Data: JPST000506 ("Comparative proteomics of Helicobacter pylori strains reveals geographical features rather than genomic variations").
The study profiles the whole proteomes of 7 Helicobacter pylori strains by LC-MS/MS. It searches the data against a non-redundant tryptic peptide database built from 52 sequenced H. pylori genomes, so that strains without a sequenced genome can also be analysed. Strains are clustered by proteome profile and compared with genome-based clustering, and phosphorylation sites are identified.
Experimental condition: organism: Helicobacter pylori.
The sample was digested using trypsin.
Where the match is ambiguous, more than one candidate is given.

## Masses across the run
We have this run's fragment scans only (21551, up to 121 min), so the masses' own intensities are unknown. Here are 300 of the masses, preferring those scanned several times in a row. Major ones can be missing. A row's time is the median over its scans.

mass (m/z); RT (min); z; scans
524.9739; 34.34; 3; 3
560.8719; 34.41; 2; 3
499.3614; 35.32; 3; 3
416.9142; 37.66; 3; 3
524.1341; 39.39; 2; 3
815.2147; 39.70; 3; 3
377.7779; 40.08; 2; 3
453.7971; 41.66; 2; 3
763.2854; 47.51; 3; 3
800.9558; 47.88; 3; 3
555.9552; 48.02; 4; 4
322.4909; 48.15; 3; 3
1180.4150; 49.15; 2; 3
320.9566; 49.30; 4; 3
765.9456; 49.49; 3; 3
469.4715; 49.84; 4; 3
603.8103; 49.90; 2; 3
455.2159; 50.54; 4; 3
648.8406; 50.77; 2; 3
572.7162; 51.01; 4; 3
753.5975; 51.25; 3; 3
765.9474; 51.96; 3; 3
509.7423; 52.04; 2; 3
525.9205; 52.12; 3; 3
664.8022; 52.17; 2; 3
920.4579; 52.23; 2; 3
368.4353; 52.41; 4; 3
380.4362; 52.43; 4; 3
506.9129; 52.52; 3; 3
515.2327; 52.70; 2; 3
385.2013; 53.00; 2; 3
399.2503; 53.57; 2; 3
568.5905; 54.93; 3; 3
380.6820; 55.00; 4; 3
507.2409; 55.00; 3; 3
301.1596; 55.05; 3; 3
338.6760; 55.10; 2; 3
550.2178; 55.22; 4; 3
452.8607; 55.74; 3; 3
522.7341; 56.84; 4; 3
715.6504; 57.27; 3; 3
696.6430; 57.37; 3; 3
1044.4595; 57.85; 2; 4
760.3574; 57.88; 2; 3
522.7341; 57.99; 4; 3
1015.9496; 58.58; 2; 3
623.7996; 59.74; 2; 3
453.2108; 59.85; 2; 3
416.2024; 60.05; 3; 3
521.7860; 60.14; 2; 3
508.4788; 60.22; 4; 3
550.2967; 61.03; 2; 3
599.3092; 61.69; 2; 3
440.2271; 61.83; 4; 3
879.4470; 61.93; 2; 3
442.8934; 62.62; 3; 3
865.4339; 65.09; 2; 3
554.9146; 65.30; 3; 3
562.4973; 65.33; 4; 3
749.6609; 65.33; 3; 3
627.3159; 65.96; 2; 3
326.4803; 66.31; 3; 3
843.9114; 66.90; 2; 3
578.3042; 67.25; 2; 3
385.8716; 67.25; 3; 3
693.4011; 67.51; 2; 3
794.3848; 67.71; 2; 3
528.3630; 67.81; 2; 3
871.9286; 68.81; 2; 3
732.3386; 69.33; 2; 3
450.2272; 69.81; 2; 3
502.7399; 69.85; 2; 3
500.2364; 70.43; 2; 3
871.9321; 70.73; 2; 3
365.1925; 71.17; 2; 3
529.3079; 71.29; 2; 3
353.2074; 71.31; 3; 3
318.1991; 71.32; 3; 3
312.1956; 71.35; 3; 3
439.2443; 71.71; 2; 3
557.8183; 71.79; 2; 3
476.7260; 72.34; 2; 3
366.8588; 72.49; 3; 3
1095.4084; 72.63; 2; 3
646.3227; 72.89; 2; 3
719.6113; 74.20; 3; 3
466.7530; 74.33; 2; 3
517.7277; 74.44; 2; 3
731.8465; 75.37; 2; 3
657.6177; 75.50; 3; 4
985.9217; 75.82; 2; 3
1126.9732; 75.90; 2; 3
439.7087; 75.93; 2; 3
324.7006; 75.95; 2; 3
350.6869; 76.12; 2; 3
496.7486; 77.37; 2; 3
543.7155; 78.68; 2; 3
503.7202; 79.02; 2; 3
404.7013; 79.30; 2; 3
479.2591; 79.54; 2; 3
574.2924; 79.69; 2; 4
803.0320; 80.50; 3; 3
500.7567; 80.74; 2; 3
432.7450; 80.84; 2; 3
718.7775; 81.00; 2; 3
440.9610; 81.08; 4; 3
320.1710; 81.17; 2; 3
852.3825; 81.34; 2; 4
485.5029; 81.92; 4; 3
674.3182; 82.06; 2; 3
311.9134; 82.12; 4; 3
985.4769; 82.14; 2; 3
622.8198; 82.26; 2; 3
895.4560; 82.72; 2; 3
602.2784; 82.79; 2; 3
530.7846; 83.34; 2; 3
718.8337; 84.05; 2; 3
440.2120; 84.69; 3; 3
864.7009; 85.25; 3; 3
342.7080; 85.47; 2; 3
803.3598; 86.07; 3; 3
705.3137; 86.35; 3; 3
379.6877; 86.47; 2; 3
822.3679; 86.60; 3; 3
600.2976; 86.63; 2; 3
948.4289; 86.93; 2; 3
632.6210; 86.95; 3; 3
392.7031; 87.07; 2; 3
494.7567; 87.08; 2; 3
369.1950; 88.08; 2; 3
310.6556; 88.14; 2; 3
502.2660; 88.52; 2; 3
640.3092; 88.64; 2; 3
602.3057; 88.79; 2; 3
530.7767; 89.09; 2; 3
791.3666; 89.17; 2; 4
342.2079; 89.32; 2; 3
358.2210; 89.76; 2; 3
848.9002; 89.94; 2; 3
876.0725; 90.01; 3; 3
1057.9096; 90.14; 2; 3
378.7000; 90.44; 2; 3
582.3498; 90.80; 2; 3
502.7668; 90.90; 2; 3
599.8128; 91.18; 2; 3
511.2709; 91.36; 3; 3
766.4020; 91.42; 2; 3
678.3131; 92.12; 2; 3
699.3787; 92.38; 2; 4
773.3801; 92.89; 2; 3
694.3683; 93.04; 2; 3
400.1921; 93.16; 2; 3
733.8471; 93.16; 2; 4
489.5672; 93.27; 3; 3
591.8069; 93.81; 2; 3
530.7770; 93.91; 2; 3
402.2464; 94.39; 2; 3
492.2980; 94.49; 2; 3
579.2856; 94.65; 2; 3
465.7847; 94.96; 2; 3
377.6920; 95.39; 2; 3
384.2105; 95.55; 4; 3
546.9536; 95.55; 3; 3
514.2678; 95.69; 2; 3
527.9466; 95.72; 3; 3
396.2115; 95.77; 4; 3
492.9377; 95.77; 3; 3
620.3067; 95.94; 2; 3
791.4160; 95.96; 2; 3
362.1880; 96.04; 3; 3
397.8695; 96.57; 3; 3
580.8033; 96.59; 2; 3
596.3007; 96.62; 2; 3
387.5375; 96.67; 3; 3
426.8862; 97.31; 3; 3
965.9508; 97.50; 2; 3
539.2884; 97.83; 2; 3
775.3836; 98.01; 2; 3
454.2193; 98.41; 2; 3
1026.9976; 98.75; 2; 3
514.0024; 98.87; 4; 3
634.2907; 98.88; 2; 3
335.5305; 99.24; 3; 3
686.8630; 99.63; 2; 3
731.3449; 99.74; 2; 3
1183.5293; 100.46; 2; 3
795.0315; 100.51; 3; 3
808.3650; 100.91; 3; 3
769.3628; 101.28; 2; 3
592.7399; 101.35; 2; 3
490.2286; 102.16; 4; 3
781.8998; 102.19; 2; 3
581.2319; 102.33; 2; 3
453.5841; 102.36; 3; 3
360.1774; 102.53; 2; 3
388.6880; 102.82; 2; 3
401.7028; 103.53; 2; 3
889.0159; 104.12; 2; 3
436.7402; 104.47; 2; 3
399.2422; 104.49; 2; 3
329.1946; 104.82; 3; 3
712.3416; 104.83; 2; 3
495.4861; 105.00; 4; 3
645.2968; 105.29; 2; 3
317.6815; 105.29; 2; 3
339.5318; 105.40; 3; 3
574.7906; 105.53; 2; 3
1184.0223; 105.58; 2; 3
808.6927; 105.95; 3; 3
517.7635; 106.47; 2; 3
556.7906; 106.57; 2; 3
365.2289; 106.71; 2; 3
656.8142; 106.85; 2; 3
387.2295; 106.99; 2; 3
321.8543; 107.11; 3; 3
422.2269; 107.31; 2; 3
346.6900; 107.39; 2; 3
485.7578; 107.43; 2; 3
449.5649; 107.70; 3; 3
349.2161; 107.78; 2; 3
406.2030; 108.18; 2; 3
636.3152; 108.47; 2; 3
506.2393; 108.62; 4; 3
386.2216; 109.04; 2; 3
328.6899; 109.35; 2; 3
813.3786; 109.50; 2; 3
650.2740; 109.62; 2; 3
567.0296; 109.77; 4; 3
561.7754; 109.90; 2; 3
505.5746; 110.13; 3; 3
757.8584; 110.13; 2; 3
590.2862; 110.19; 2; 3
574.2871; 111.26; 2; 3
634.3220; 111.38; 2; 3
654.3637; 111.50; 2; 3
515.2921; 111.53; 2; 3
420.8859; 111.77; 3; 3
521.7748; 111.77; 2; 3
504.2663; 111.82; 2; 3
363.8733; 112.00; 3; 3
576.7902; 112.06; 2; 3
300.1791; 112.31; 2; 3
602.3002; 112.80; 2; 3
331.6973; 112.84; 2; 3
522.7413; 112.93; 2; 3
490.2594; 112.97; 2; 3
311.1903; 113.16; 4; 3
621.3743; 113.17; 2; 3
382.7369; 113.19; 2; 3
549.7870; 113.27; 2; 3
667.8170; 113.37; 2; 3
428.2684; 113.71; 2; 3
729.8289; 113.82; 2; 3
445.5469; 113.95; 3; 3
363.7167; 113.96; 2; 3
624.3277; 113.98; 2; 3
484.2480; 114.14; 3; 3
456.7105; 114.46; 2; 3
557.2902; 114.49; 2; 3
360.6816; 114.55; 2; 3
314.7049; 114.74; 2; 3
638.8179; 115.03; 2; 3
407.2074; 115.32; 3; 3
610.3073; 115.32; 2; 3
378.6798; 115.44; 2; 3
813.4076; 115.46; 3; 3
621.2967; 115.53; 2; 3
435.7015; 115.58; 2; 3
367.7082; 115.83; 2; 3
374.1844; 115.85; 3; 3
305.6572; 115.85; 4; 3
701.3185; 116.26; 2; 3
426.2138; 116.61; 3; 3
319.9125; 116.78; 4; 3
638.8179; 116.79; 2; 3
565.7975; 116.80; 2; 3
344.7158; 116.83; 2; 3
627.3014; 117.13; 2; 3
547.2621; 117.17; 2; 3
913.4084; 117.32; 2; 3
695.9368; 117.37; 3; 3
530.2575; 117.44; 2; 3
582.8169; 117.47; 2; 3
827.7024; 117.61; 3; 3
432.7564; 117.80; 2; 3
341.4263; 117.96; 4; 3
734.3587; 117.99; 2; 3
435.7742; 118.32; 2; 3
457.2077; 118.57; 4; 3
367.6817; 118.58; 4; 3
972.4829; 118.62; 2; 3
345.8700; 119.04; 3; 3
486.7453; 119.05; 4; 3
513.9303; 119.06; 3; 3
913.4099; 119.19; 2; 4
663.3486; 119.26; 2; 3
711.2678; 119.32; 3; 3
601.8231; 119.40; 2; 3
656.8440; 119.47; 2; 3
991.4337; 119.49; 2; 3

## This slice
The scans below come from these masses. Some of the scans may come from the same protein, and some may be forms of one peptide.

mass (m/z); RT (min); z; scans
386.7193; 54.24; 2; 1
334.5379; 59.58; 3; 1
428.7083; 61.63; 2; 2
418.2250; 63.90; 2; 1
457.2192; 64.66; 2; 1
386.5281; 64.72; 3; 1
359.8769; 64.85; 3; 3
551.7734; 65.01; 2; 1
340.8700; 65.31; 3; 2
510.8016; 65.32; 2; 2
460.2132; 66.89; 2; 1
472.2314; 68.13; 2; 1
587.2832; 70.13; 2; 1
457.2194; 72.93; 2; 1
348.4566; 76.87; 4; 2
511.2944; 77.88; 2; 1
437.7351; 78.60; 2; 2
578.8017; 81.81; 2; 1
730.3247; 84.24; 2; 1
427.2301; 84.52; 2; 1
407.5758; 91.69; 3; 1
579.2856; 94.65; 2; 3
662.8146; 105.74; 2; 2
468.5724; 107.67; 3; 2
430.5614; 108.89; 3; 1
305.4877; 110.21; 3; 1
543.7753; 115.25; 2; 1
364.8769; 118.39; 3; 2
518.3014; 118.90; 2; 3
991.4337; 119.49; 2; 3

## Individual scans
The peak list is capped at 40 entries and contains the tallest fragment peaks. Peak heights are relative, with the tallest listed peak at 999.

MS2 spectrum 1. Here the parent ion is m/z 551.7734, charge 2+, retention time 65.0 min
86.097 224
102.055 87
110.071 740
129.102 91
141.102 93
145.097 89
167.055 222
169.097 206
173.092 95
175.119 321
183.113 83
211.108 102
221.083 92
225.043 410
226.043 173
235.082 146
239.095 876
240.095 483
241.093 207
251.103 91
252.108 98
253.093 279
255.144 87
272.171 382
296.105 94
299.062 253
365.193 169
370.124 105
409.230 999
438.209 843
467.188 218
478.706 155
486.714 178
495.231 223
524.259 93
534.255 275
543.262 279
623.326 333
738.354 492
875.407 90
Likeliest peptide: LNHDVDHPR - near certain, 99%
Source protein: Glutamine--fructose-6-phosphate aminotransferase [isomerizing] (glmS, Q9ZJ94)
Fragment assignments: y1 = 175.119, y2 = 272.171, y3 = 409.230, y4 = 524.259, y5 = 623.326, y6 = 738.354, y7 = 875.407, y7^2 = 438.209, y8^2 = 495.231, b3 = 365.193, y2-NH3 = 255.144, y8-NH3^2 = 486.714, b2-NH3 = 211.108, precursor-NH3^2 = 543.262, internal NH = 252.108, internal HD = 253.093, internal HDVD = 467.188, immonium L/I = 86.097, immonium H = 110.071

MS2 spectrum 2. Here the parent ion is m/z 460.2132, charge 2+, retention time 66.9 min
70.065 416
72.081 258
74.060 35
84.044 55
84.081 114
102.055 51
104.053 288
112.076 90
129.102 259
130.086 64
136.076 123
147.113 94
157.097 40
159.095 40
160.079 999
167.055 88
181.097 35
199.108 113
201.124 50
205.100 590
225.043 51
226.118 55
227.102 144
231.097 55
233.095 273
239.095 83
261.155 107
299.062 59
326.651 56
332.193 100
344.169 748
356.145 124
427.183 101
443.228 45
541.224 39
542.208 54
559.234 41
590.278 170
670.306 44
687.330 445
Likeliest peptide: MTPEEANK - near certain, 99%
Source protein: Translation initiation factor IF-2 (infB, A0A1C9ZRA7)
Fragment assignments: y1 = 147.113, y2 = 261.155, y3 = 332.193, y5 = 590.278, y6 = 687.330, y6^2 = 344.169, b2 = 233.095, y1-H2O = 129.102, y1-NH3 = 130.086, y4-H2O = 443.228, y6-NH3 = 670.306, a2 = 205.100, internal TP-H2O = 181.097, internal TP = 199.108, internal PE = 227.102, internal PEE = 356.145, internal PEEA = 427.183, internal PEEAN = 541.224, immonium P = 70.065, immonium T = 74.060, immonium E-H2O = 84.044, immonium K-NH3 = 84.081, immonium E = 102.055, immonium M = 104.053

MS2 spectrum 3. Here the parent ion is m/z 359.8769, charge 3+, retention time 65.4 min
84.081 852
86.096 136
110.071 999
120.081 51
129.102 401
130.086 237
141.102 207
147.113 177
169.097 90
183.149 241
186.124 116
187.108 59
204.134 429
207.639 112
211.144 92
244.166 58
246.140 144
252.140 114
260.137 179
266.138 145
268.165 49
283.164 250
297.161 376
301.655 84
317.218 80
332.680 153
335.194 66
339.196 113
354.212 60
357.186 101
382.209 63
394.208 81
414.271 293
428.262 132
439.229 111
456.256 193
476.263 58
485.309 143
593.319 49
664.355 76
Likeliest peptide: [Carbamidomethyl]-KGNVHAPIGK - toss-up, 50%; alternatively K[Carbamidomethyl]GNVHAPIGK - long shot, 20%
Source protein: Large ribosomal subunit protein uL1 (rplA, P56029), if the peptide is right
Fragment assignments for the leading candidate: y1 = 147.113, y2 = 204.134, y3 = 317.218, y4 = 414.271, y4^2 = 207.639, y5 = 485.309, b1 = 186.124, b3 = 357.186, b4 = 456.256, b5 = 593.319, b5^2 = 297.161, b6 = 664.355, b6^2 = 332.680, y1-H2O = 129.102, y1-NH3 = 130.086, y2-NH3 = 187.108, b4-NH3 = 439.229, a4 = 428.262, internal AP-CO = 141.102, internal AP = 169.097, internal PI-CO = 183.149, internal PI = 211.144, internal PIG = 268.165, immonium K-NH3 = 84.081, immonium L/I = 86.096, immonium H = 110.071

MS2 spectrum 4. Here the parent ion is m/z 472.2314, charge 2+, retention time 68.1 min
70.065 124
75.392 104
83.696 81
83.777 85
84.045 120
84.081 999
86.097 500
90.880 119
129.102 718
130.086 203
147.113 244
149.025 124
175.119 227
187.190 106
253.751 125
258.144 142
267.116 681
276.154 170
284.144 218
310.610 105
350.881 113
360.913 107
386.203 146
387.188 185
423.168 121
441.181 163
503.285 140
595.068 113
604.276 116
Likeliest peptide: unknown

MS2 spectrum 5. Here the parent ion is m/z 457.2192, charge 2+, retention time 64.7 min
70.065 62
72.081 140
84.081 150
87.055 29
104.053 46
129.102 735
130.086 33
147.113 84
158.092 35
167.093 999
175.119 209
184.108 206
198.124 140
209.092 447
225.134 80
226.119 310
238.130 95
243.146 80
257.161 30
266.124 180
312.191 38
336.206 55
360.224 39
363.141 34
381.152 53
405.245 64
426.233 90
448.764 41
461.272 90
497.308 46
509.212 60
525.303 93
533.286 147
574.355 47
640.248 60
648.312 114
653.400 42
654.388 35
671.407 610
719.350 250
Likeliest peptide: H[Carbamidomethyl]ADQMVR - toss-up, 55%; alternatively [Carbamidomethyl]-HADQMVR - long shot, 35%
Source protein: Large ribosomal subunit protein uL1 (rplA, P56029)
Fragment assignments for the leading candidate: y1 = 175.119, y4 = 533.286, y5 = 648.312, y6 = 719.350, b2 = 266.124, b3 = 381.152, b4 = 509.212, b5 = 640.248, y1-NH3 = 158.092, y2-NH3 = 257.161, b3-H2O = 363.141, a1 = 167.093, a2 = 238.130, immonium V = 72.081, immonium M = 104.053

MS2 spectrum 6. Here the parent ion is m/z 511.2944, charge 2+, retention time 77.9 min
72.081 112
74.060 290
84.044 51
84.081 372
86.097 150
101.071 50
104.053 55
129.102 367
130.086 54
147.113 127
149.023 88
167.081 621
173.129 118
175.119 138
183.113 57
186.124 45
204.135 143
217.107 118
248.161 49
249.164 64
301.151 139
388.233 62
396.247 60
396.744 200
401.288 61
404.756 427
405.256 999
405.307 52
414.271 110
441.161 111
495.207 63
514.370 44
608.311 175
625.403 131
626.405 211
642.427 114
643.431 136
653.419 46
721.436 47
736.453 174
Likeliest peptide: KGN[Deamidated]VHAPIGK - very likely, 95%
Source protein: Large ribosomal subunit protein uL1 (rplA, P56029)
Fragment assignments: y1 = 147.113, y2 = 204.135, y4 = 414.271, y7 = 721.436, b2 = 186.124, b3 = 301.151, b6 = 608.311, y1-H2O = 129.102, y1-NH3 = 130.086, immonium V = 72.081, immonium K-NH3 = 84.081, immonium L/I = 86.097

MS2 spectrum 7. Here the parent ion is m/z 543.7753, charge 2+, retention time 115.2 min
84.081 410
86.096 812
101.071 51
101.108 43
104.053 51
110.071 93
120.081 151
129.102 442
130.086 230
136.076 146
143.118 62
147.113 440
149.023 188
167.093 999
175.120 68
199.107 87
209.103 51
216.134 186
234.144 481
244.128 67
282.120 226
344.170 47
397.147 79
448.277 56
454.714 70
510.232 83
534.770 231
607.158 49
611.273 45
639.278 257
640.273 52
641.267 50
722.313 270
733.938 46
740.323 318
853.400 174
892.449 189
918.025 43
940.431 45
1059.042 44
Likeliest peptide: H[Carbamidomethyl]SDLETLSK - likely, 65%; alternatively [Carbamidomethyl]-HSDLETLSK - long shot, 10%
Source protein: Chemotaxis protein CheV1 (cheV1, A0AAE7P7H1), if the peptide is right
Fragment assignments for the leading candidate: y1 = 147.113, y2 = 234.144, y4 = 448.277, b2 = 282.120, b3 = 397.147, b4 = 510.232, b5 = 639.278, b6 = 740.323, b7 = 853.400, b8 = 940.431, y1-H2O = 129.102, y1-NH3 = 130.086, y2-H2O = 216.134, b6-H2O = 722.313, a1 = 167.093, precursor-H2O^2 = 534.770, immonium K-NH3 = 84.081, immonium L/I = 86.096, immonium K = 101.108, immonium H = 110.071

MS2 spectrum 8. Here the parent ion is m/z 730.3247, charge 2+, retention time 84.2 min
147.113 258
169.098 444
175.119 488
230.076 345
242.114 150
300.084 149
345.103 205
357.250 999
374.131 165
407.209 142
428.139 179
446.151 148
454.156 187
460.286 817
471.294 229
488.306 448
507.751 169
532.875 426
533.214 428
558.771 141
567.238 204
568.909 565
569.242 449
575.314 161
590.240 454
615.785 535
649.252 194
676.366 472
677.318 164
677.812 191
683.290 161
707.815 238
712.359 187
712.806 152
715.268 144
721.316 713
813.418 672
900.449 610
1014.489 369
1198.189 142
Likeliest peptide: [Carbamidomethyl]-GDDTNSHTDTLAR - toss-up, 55%; alternatively GD[Carbamidomethyl]DTNSHTDTLAR - long shot, 15%
Source protein: Agmatine/peptidylarginine deiminase (HG562_00245, A0AAE7P5M7), if the peptide is right
Fragment assignments for the leading candidate: y1 = 175.119, y4 = 460.286, y5 = 575.314, y6 = 676.366, y7 = 813.418, y7^2 = 407.209, y8 = 900.449, y9 = 1014.489, y9^2 = 507.751, y11^2 = 615.785, b2 = 230.076, b3 = 345.103, b4 = 446.151, b4-H2O = 428.139, precursor-H2O^2 = 721.316

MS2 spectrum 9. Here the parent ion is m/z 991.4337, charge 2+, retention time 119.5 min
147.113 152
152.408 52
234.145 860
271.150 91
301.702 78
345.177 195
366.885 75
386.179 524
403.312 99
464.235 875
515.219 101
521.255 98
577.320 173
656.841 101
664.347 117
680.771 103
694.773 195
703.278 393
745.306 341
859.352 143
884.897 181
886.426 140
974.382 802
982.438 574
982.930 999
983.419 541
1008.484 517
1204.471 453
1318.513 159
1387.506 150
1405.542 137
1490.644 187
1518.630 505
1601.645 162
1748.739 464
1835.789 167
Likeliest peptide: RNDETENETENSVTESK - near certain, 99%
Source protein: Translation initiation factor IF-2 (infB, A0A1C9ZRA7)
Fragment assignments: y1 = 147.113, y2 = 234.145, y4 = 464.235, b2 = 271.150, b3 = 386.179, b4 = 515.219, b6 = 745.306, b7 = 859.352, b13 = 1518.630, b15 = 1748.739, y3-H2O = 345.177, b14-H2O = 1601.645, a13 = 1490.644, precursor-H2O^2 = 982.438, precursor-NH3^2 = 982.930

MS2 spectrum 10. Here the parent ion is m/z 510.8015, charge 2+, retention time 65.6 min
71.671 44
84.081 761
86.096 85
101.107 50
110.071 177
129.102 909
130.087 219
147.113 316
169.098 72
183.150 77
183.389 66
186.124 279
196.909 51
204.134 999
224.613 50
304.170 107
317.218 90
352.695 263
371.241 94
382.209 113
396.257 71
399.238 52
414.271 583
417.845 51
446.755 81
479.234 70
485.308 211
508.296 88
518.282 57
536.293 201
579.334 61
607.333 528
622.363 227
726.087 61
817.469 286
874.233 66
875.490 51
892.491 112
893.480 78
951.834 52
Compared with scan 6, this peptide measures about 0.99 Da lighter. Shared peaks include that scan's b2, y1, y2 and y4. Shifted by that mass: that scan's b6 to 607.333.
Likeliest peptide: KGNVHAPIGK - near certain, 99%
Source protein: Large ribosomal subunit protein uL1 (rplA, P56029)
Fragment assignments: y1 = 147.113, y2 = 204.134, y3 = 317.218, y4 = 414.271, y5 = 485.308, y6 = 622.363, y9 = 892.491, y9^2 = 446.755, b2 = 186.124, b4 = 399.238, b5 = 536.293, b6 = 607.333, b6^2 = 304.170, b7^2 = 352.695, b8 = 817.469, y1-H2O = 129.102, y1-NH3 = 130.087, y4-H2O = 396.257, b2-NH3 = 169.098, b4-NH3 = 382.209, b5-H2O = 518.282, a1 = 101.107, a4 = 371.241, a5 = 508.296, a6 = 579.334, immonium K-NH3 = 84.081, immonium L/I = 86.096, immonium H = 110.071

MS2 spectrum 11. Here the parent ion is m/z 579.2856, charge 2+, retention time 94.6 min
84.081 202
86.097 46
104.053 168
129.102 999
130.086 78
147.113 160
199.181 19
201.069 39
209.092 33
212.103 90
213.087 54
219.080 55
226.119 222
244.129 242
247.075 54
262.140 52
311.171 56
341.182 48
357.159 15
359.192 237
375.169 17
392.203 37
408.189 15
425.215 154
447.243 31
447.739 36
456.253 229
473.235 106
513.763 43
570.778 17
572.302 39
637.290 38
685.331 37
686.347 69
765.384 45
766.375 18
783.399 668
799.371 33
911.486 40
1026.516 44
Likeliest peptide: MDKPNVNPDK - near certain, 99%
Source protein: Translation initiation factor IF-2 (infB, A0A1C9ZRA7)
Fragment assignments: y1 = 147.113, y2 = 262.140, y3 = 359.192, y4 = 473.235, y5 = 572.302, y6 = 686.347, y7 = 783.399, y7^2 = 392.203, y8 = 911.486, y8^2 = 456.253, y9 = 1026.516, y9^2 = 513.763, b2 = 247.075, b3 = 375.169, b6 = 685.331, b7 = 799.371, y1-H2O = 129.102, y1-NH3 = 130.086, y2-H2O = 244.129, y3-H2O = 341.182, y7-H2O = 765.384, y7-NH3 = 766.375, y8-H2O^2 = 447.243, y8-NH3^2 = 447.739, b3-H2O = 357.159, a2 = 219.080, precursor-NH3^2 = 570.778, internal PN = 212.103, internal PD = 213.087, internal PNV = 311.171, internal PNVN = 425.215, internal PNVNPD = 637.290, immonium K-NH3 = 84.081, immonium M = 104.053

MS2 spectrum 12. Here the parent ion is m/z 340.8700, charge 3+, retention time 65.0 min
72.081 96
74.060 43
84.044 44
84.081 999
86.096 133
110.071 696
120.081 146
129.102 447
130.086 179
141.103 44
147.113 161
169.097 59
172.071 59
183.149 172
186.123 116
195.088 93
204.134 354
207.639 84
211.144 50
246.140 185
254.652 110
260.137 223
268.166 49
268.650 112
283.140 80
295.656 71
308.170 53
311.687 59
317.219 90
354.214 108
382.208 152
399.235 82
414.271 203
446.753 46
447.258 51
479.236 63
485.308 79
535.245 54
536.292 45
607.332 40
Same neutral mass as scan 10, at another charge. The peaks in common include that scan's b5, b6, y1, y2, y3, y4, y5 and y9^2.
Likeliest peptide: KGNVHAPIGK - near certain, 99%
Source protein: Large ribosomal subunit protein uL1 (rplA, P56029)
Fragment assignments: y1 = 147.113, y1^2 = 74.060, y2 = 204.134, y3 = 317.219, y4 = 414.271, y4^2 = 207.639, y5 = 485.308, y6^2 = 311.687, y9^2 = 446.753, b2 = 186.123, b4 = 399.235, b5 = 536.292, b5^2 = 268.650, b6 = 607.332, y1-H2O = 129.102, y1-NH3 = 130.086, b2-NH3 = 169.097, b3-NH3 = 283.140, b4-NH3 = 382.208, b5-NH3^2 = 260.137, b6-NH3^2 = 295.656, internal GN = 172.071, internal PI-CO = 183.149, internal PI = 211.144, internal PIG = 268.166, internal VHA = 308.170, immonium V = 72.081, immonium K-NH3 = 84.081, immonium L/I = 86.096, immonium H = 110.071, y9^2 isotope = 447.258

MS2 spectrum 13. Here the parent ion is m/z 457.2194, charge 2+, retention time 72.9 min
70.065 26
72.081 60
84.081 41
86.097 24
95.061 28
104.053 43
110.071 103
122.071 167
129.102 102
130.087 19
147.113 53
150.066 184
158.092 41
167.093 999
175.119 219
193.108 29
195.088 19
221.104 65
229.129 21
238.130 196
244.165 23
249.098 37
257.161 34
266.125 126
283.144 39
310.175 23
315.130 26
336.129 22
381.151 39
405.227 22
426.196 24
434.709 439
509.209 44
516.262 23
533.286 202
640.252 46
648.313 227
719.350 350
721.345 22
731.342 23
Likeliest peptide: H[Carbamidomethyl]ADQMVR - toss-up, 60%; alternatively [Carbamidomethyl]-HADQMVR - long shot, 30%
Source protein: Large ribosomal subunit protein uL1 (rplA, P56029)
Fragment assignments for the leading candidate: y1 = 175.119, y3 = 405.227, y4 = 533.286, y5 = 648.313, y6 = 719.350, b2 = 266.125, b3 = 381.151, b4 = 509.209, b5 = 640.252, y1-NH3 = 158.092, y2-NH3 = 257.161, y4-NH3 = 516.262, a1 = 167.093, a2 = 238.130, internal ADQ = 315.130, immonium V = 72.081, immonium M = 104.053, immonium H = 110.071

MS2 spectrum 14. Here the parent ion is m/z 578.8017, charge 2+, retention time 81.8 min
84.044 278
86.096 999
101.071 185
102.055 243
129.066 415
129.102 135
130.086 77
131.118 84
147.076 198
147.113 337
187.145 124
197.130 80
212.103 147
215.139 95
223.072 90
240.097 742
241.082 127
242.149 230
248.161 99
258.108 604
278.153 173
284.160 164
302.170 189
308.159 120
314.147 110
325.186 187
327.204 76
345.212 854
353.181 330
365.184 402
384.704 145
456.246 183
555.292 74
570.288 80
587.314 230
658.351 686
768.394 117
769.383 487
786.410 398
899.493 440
Likeliest peptide: EQIQANQPTK - near certain, 99%
Source protein: Translation initiation factor IF-2 (infB, A0A1C9ZRA7)
Fragment assignments: y1 = 147.113, y2 = 248.161, y3 = 345.212, y5 = 587.314, y6 = 658.351, y7 = 786.410, y8 = 899.493, b2 = 258.108, b5 = 570.288, y1-H2O = 129.102, y1-NH3 = 130.086, y3-H2O = 327.204, y4-NH3 = 456.246, y7-H2O = 768.394, y7-NH3 = 769.383, y7-H2O^2 = 384.704, b2-H2O = 240.097, b2-NH3 = 241.082, b3-H2O = 353.181, a1 = 102.055, internal QI = 242.149, internal QAN = 314.147, immonium E-H2O = 84.044, immonium L/I = 86.096, immonium Q = 101.071

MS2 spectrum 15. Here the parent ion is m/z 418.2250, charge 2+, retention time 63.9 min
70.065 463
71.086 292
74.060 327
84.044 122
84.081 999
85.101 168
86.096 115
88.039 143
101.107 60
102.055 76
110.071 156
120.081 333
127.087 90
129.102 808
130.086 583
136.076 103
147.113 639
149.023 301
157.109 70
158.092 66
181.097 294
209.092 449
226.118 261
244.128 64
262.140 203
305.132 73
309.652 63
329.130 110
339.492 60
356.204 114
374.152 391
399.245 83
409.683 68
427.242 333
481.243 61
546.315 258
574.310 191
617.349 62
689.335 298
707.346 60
Likeliest peptide: RQAAFDK - very likely, 95%
Source protein: Amino acid ABC transporter substrate-binding protein (RGC63_07600, A0AAW9KF51)
Fragment assignments: y1 = 147.113, y2 = 262.140, b3 = 356.204, b4 = 427.242, b5 = 574.310, b6 = 689.335, y1-H2O = 129.102, y1-NH3 = 130.086, y2-H2O = 244.128, a4 = 399.245, a5 = 546.315, immonium Q-NH3 = 84.044, immonium K-NH3 = 84.081, immonium D = 88.039, immonium K = 101.107, immonium F = 120.081

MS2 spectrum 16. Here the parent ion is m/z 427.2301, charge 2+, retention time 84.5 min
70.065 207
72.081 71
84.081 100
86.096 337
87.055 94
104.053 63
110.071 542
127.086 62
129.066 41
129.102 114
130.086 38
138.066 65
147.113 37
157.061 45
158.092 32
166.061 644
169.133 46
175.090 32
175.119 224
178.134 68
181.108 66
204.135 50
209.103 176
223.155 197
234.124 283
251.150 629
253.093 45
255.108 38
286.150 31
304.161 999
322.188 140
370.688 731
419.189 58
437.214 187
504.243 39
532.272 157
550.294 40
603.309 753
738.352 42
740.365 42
Likeliest peptide: IHAIDER - near certain, 99%
Source protein: Succinyl-diaminopimelate desuccinylase (dapE, O25002)
Fragment assignments: y1 = 175.119, y2 = 304.161, y3 = 419.189, y4 = 532.272, y5 = 603.309, y6 = 740.365, y6^2 = 370.688, b2 = 251.150, b3 = 322.188, b5 = 550.294, y1-NH3 = 158.092, y2-H2O = 286.150, a2 = 223.155, internal HA-CO = 181.108, internal HA = 209.103, internal HAID = 437.214, immonium L/I = 86.096, immonium H = 110.071

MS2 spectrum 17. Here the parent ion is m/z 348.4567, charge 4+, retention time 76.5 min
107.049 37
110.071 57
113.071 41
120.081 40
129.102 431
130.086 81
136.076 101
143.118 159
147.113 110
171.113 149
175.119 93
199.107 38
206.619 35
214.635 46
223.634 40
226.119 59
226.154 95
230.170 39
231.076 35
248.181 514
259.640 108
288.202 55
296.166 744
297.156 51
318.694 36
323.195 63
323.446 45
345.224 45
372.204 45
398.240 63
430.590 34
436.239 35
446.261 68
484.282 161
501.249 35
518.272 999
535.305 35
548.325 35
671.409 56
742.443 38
Likeliest peptide: TPPKPQAPKPTTK - near certain, 99%
Source protein: Iron-sulfur cluster carrier protein (HGK51_01075, A0ABD7CBP1)
Fragment assignments: y1 = 147.113, y4 = 446.261, y4^2 = 223.634, y6 = 671.409, y7 = 742.443, y9^2 = 484.282, y9^3 = 323.195, y10^2 = 548.325, y11^3 = 398.240, y12^3 = 430.590, b2 = 199.107, y1-H2O = 129.102, y1-NH3 = 130.086, a2 = 171.113, internal PQA = 297.156

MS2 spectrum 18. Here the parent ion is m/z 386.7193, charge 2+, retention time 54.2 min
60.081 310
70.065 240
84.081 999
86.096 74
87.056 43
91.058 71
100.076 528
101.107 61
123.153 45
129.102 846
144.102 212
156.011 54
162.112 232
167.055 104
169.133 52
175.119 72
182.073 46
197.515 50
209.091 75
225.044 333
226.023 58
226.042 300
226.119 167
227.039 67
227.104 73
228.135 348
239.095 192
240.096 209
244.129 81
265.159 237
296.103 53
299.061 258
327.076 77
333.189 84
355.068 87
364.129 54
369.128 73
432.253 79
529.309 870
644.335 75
Likeliest peptide: KDPVGTR - near certain, 99%
Source protein: Large ribosomal subunit protein uL14 (rplN, P56039)
Fragment assignments: y1 = 175.119, y3 = 333.189, y4 = 432.253, y5 = 529.309, y5^2 = 265.159, y6 = 644.335, b2 = 244.129, b2-H2O = 226.119, b2-NH3 = 227.104, a1 = 101.107, immonium P = 70.065, immonium K-NH3 = 84.081

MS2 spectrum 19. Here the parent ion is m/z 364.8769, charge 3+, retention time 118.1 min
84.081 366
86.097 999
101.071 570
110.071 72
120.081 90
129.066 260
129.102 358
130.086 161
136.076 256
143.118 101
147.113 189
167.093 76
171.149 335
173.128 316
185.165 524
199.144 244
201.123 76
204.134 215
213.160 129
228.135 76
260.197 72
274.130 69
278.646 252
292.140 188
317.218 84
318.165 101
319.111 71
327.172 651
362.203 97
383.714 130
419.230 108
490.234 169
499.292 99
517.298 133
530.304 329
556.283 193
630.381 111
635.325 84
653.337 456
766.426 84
Likeliest peptide: GAVVLPH[Carbamidomethyl]GTGK - likely, 70%
Source protein: Large ribosomal subunit protein uL1 (rplA, P56029), if the peptide is right
Fragment assignments: y1 = 147.113, y2 = 204.134, y4 = 362.203, y5 = 556.283, y5^2 = 278.646, y6 = 653.337, y6^2 = 327.172, y7 = 766.426, y7^2 = 383.714, b2 = 129.066, b3 = 228.135, y1-H2O = 129.102, y1-NH3 = 130.086, y6-H2O = 635.325, y6-H2O^2 = 318.165, a2 = 101.071, internal VV-CO = 171.149, internal VL-CO = 185.165, internal VV = 199.144, internal VL = 213.160, internal PH[Carbamidomethyl] = 292.140, immonium K-NH3 = 84.081, immonium L/I = 86.097, immonium H = 110.071

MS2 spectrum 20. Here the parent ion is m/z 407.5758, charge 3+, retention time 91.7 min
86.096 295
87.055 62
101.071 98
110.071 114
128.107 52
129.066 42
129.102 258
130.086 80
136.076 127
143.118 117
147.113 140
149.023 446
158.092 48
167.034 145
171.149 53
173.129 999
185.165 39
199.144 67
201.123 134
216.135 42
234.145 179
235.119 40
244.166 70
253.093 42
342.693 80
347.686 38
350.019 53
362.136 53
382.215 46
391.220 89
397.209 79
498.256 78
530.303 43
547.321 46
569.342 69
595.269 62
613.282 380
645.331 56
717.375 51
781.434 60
Likeliest peptide: GAVVLPHGTGK[Carbamidomethyl]K - long shot, 35%
Source protein: Large ribosomal subunit protein uL1 (rplA, P56029), if the peptide is right
Fragment assignments: y1 = 147.113, y5 = 547.321, y6^2 = 342.693, y7 = 781.434, y7^2 = 391.220, b2 = 129.066, y1-H2O = 129.102, y1-NH3 = 130.086, y7-H2O^2 = 382.215, a2 = 101.071, immonium L/I = 86.096, immonium H = 110.071

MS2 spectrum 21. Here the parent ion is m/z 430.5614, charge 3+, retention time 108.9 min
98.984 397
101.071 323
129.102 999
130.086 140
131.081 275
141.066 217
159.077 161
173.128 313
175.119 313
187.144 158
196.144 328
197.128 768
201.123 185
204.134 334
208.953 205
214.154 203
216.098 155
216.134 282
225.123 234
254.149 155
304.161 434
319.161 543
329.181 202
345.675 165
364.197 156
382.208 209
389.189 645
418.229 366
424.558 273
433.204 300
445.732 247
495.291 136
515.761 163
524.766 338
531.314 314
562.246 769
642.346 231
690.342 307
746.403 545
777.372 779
Likeliest peptide: QLGTISKEEER - near certain, 99%
Source protein: Glutamine--fructose-6-phosphate aminotransferase [isomerizing] (glmS, Q9ZJ94)
Fragment assignments: y1 = 175.119, y2 = 304.161, y3 = 433.204, y4 = 562.246, y5 = 690.342, y5^2 = 345.675, y6 = 777.372, y6^2 = 389.189, y7^2 = 445.732, y9^2 = 524.766, y9-H2O^2 = 515.761, b2-NH3 = 225.123, b4-H2O = 382.208, b5-H2O = 495.291, a1 = 101.071, a2 = 214.154, precursor-H2O^3 = 424.558, internal GT-CO = 131.081, internal GT-H2O = 141.066, internal GT = 159.077, internal IS-CO = 173.128, internal IS = 201.123, internal SK = 216.134

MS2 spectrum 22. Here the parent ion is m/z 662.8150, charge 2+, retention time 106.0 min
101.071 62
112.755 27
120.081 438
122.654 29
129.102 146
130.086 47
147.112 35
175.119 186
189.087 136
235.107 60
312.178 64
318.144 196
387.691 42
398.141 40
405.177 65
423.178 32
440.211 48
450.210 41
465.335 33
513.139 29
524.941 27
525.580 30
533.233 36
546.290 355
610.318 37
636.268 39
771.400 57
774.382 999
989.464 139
Likeliest peptide: TSFSQPMPHHR - near certain, 99%
Source protein: Alanine--glyoxylate aminotransferase family protein (EC547_00265, A0AB37V3W1)
Fragment assignments: y1 = 175.119, y2 = 312.178, y4 = 546.290, y6 = 774.382, y6^2 = 387.691, y8 = 989.464, b2 = 189.087, b3-H2O = 318.144, b4-H2O = 405.177, b5-H2O = 533.233, internal SF = 235.107, immonium Q = 101.071, immonium F = 120.081

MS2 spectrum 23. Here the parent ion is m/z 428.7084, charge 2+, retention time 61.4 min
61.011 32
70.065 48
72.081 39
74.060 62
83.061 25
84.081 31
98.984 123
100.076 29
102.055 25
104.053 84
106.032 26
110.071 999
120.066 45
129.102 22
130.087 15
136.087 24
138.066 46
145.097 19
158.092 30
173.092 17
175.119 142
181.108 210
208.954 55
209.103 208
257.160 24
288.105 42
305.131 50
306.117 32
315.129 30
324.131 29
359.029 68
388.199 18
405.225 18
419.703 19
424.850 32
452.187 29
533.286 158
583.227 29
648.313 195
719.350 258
Likeliest peptide: HADQMVR - near certain, 99%
Source protein: Large ribosomal subunit protein uL1 (rplA, P56029)
Fragment assignments: y1 = 175.119, y3 = 405.225, y4 = 533.286, y5 = 648.313, y6 = 719.350, b2 = 209.103, b3 = 324.131, b4 = 452.187, b5 = 583.227, y1-NH3 = 158.092, y2-NH3 = 257.160, y3-NH3 = 388.199, b3-H2O = 306.117, a2 = 181.108, precursor-H2O^2 = 419.703, internal ADQ = 315.129, immonium V = 72.081, immonium M = 104.053, immonium H = 110.071

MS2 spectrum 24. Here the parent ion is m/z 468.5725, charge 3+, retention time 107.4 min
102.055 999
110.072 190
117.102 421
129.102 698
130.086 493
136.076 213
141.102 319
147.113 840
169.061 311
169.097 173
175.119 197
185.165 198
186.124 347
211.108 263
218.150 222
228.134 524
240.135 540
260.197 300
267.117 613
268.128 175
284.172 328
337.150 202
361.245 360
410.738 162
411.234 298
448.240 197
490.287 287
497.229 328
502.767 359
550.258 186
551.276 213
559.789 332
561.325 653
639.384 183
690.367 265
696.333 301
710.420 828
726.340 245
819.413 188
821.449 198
Likeliest peptide: EGVNK[Carbamidomethyl]EEAETIK - likely, 70%
Source protein: Large ribosomal subunit protein bL12 (rplL, P55834), if the peptide is right
Fragment assignments: y1 = 147.113, y2 = 260.197, y3 = 361.245, y4 = 490.287, y5 = 561.325, y6 = 690.367, y7 = 819.413, y8^2 = 502.767, y9^2 = 559.789, y1-H2O = 129.102, y1-NH3 = 130.086, y9-NH3^2 = 551.276, b2-H2O = 169.061, b3-H2O = 268.128, b6-H2O = 696.333, a1 = 102.055

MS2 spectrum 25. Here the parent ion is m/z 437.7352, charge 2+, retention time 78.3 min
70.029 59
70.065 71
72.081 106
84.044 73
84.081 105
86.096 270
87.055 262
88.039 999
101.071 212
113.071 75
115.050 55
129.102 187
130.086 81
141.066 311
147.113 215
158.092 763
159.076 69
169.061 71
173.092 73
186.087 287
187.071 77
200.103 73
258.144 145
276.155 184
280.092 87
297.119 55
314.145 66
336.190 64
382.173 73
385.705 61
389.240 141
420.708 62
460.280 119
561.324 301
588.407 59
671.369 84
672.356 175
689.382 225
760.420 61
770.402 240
Likeliest peptide: NAQTALEK - near certain, 99%
Source protein: Membrane protein (AA977_06275, A0A1A9HG64)
Fragment assignments: y1 = 147.113, y2 = 276.155, y3 = 389.240, y4 = 460.280, y5 = 561.324, y6 = 689.382, y7 = 760.420, b2 = 186.087, b3 = 314.145, y1-H2O = 129.102, y1-NH3 = 130.086, y2-H2O = 258.144, y6-H2O = 671.369, y6-NH3 = 672.356, y6-H2O^2 = 336.190, b2-NH3 = 169.061, b3-NH3 = 297.119, a1 = 87.055, a2 = 158.092, internal TA = 173.092, internal AQ = 200.103, immonium E-H2O = 84.044, immonium K-NH3 = 84.081, immonium L/I = 86.096, immonium Q = 101.071

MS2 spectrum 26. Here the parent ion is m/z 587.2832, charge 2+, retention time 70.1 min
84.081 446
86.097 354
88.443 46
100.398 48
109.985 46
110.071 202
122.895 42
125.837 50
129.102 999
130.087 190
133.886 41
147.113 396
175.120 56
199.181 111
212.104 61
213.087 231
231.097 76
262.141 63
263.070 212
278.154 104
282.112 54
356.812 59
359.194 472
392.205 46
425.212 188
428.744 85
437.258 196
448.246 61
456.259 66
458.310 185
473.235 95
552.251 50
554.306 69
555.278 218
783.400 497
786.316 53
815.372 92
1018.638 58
Compared with scan 11, the neutral mass is about 16.00 Da heavier. Shared peaks include that scan's y1, y2, y3, y4, y7 and y7^2. Moved by the same mass: scan 11's b2 to 263.070, b7 to 815.372.
Likeliest peptide: M[Oxidation]DKPNVNPDK - near certain, 99%
Source protein: Translation initiation factor IF-2 (infB, A0A1C9ZRA7)
Fragment assignments: y1 = 147.113, y2 = 262.141, y3 = 359.194, y4 = 473.235, y7 = 783.400, y7^2 = 392.205, b2 = 263.070, b7 = 815.372, y1-H2O = 129.102, y1-NH3 = 130.087, y5-NH3 = 555.278, internal PNVN = 425.212, immonium K-NH3 = 84.081

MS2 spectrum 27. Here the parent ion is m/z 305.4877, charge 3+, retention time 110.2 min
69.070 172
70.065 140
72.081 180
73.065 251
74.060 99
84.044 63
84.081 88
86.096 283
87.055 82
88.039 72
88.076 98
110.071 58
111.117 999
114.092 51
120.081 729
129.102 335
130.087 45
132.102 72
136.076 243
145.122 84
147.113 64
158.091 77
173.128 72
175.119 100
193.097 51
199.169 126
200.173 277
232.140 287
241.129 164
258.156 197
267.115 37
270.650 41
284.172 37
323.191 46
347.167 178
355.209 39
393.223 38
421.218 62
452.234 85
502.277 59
Likeliest peptide: TRYFDGR - near certain, 98%
Source protein: Chemotaxis protein CheV1 (cheV1, A0AAE7P7H1)
Fragment assignments: y1 = 175.119, y2 = 232.140, y3 = 347.167, b2 = 258.156, b3 = 421.218, y1-NH3 = 158.091, b2-NH3 = 241.129, a1 = 74.060, a3 = 393.223, immonium D = 88.039, immonium F = 120.081, immonium Y = 136.076

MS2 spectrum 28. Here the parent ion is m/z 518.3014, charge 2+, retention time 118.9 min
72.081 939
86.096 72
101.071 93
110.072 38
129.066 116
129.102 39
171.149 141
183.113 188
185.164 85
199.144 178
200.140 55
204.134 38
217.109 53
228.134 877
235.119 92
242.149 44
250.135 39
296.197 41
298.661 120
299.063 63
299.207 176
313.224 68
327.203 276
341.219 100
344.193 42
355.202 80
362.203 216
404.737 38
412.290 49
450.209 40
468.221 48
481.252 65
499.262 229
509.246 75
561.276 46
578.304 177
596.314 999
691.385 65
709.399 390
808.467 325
Likeliest peptide: GAVVLPHGTGK - near certain, 99%
Source protein: Large ribosomal subunit protein uL1 (rplA, P56029)
Fragment assignments: y2 = 204.134, y4 = 362.203, y5 = 499.262, y5^2 = 250.135, y6 = 596.314, y6^2 = 298.661, y7 = 709.399, y7^2 = 355.202, y8 = 808.467, y8^2 = 404.737, b2 = 129.066, b3 = 228.134, b4 = 327.203, y1-H2O = 129.102, y4-H2O = 344.193, y5-H2O = 481.252, y6-H2O = 578.304, y7-H2O = 691.385, a2 = 101.071, a3 = 200.140, a4 = 299.207, internal VV-CO = 171.149, internal VV = 199.144, internal PH = 235.119, internal PHGTG = 450.209, immonium V = 72.081, immonium L/I = 86.096, immonium H = 110.072

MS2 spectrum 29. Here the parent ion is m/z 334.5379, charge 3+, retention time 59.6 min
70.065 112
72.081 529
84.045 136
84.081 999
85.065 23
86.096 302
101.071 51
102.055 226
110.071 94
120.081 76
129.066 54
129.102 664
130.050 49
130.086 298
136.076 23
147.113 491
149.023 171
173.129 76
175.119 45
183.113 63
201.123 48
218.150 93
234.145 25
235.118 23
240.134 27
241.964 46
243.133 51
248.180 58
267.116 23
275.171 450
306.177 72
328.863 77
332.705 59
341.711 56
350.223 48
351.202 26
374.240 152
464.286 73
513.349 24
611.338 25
Likeliest peptide: KKLEEVGAK - near certain, 99%
Source protein: Large ribosomal subunit protein bL12 (rplL, P55834)
Fragment assignments: y1 = 147.113, y2 = 218.150, y3 = 275.171, y4 = 374.240, b2^2 = 129.102, y1-NH3 = 130.086, y2-NH3 = 201.123, b5-NH3 = 611.338, b5-NH3^2 = 306.177, precursor-NH3^3 = 328.863, internal GA-CO = 101.071, internal GA = 129.066, internal LE = 243.133, immonium V = 72.081, immonium E-H2O = 84.045, immonium K-NH3 = 84.081, immonium L/I = 86.096, immonium E = 102.055

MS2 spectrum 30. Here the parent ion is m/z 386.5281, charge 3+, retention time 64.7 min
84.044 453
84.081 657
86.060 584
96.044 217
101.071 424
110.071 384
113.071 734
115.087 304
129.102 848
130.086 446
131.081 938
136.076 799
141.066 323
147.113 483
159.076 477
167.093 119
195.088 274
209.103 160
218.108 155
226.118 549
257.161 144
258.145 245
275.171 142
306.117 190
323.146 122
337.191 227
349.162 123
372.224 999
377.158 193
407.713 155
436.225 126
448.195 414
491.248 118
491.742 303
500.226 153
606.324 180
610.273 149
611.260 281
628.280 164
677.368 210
Likeliest peptide: GTQGHAAYPQK - near certain, 99%
Source protein: a variant or close relative of Succinyl-diaminopimelate desuccinylase (dapE, O25002)
Fragment assignments: y1 = 147.113, y2 = 275.171, y3 = 372.224, y5 = 606.324, y6 = 677.368, y7^2 = 407.713, y8^2 = 436.225, b2 = 159.076, y1-H2O = 129.102, y1-NH3 = 130.086, y2-H2O = 257.161, y2-NH3 = 258.145, y9-NH3^2 = 491.742, b2-H2O = 141.066, a2 = 131.081, internal GH-CO = 167.093, internal GH = 195.088, internal HA = 209.103, internal PQ = 226.118, internal QGH = 323.146, immonium Q-NH3 = 84.044, immonium K-NH3 = 84.081, immonium Q = 101.071, immonium H = 110.071, immonium Y = 136.076

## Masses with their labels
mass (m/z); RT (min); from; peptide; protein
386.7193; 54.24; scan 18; KDPVGTR; rplN
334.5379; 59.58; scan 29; KKLEEVGAK; rplL
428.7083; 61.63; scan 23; HADQMVR; rplA
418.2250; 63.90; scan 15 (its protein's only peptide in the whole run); RQAAFDK; Amino acid ABC transporter substrate-binding protein (A0AAW9KF51) (rests on one peptide)
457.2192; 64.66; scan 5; H[Carbamidomethyl]ADQMVR (site uncertain); rplA
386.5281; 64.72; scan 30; GTQGHAAYPQK; a variant or close relative of dapE
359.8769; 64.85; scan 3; [Carbamidomethyl]-KGNVHAPIGK (uncertain); rplA, if the peptide is right
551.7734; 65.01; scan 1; LNHDVDHPR; glmS
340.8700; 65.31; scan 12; KGNVHAPIGK; rplA
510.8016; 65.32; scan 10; KGNVHAPIGK; rplA
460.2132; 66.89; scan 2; MTPEEANK; infB
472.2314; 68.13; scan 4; unknown; -
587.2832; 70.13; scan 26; M[Oxidation]DKPNVNPDK; infB
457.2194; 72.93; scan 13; H[Carbamidomethyl]ADQMVR (site uncertain); rplA
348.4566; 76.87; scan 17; TPPKPQAPKPTTK; Iron-sulfur cluster carrier protein (A0ABD7CBP1)
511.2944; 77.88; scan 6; KGN[Deamidated]VHAPIGK; rplA
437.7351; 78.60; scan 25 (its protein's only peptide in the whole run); NAQTALEK; Membrane protein (A0A1A9HG64) (rests on one peptide)
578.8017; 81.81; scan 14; EQIQANQPTK; infB
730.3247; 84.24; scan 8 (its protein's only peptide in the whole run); [Carbamidomethyl]-GDDTNSHTDTLAR (uncertain); Agmatine/peptidylarginine deiminase (A0AAE7P5M7), if the peptide is right (rests on one peptide)
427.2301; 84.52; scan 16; IHAIDER; dapE
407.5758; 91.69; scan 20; GAVVLPHGTGK[Carbamidomethyl]K (only a guess); rplA, if the peptide is right
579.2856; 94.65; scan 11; MDKPNVNPDK; infB
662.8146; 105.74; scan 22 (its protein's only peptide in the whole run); TSFSQPMPHHR; Alanine--glyoxylate aminotransferase family protein (A0AB37V3W1) (rests on one peptide)
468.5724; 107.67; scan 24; EGVNK[Carbamidomethyl]EEAETIK (uncertain); rplL, if the peptide is right
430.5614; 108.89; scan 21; QLGTISKEEER; glmS
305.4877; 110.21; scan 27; TRYFDGR; cheV1
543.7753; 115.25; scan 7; H[Carbamidomethyl]SDLETLSK (uncertain); cheV1, if the peptide is right
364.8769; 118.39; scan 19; GAVVLPH[Carbamidomethyl]GTGK (uncertain); rplA, if the peptide is right
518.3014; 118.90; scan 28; GAVVLPHGTGK; rplA
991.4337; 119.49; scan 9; RNDETENETENSVTESK; infB

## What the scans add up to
- Scans 1 and 21: 2 peptides of Glutamine--fructose-6-phosphate aminotransferase [isomerizing] (glmS, Q9ZJ94). These scans cover residues 413-423 and 580-588 of its 597 residues.
- Scans 2, 9, 11, 14 and 26: 4 peptides of Translation initiation factor IF-2 (infB, A0A1C9ZRA7). These scans cover residues 41-48, 59-68, 215-231 and 552-561 of its 942 residues.
- Scans 5, 6, 10, 12, 13, 23 and 28: 3 peptides of Large ribosomal subunit protein uL1 (rplA, P56029). These scans cover residues 55-72 and 169-178 of its 234 residues. Scans 3, 19 and 20 may belong here too.
- Scans 16 and 30: 2 peptides of Succinyl-diaminopimelate desuccinylase (dapE, O25002) or of its close relatives.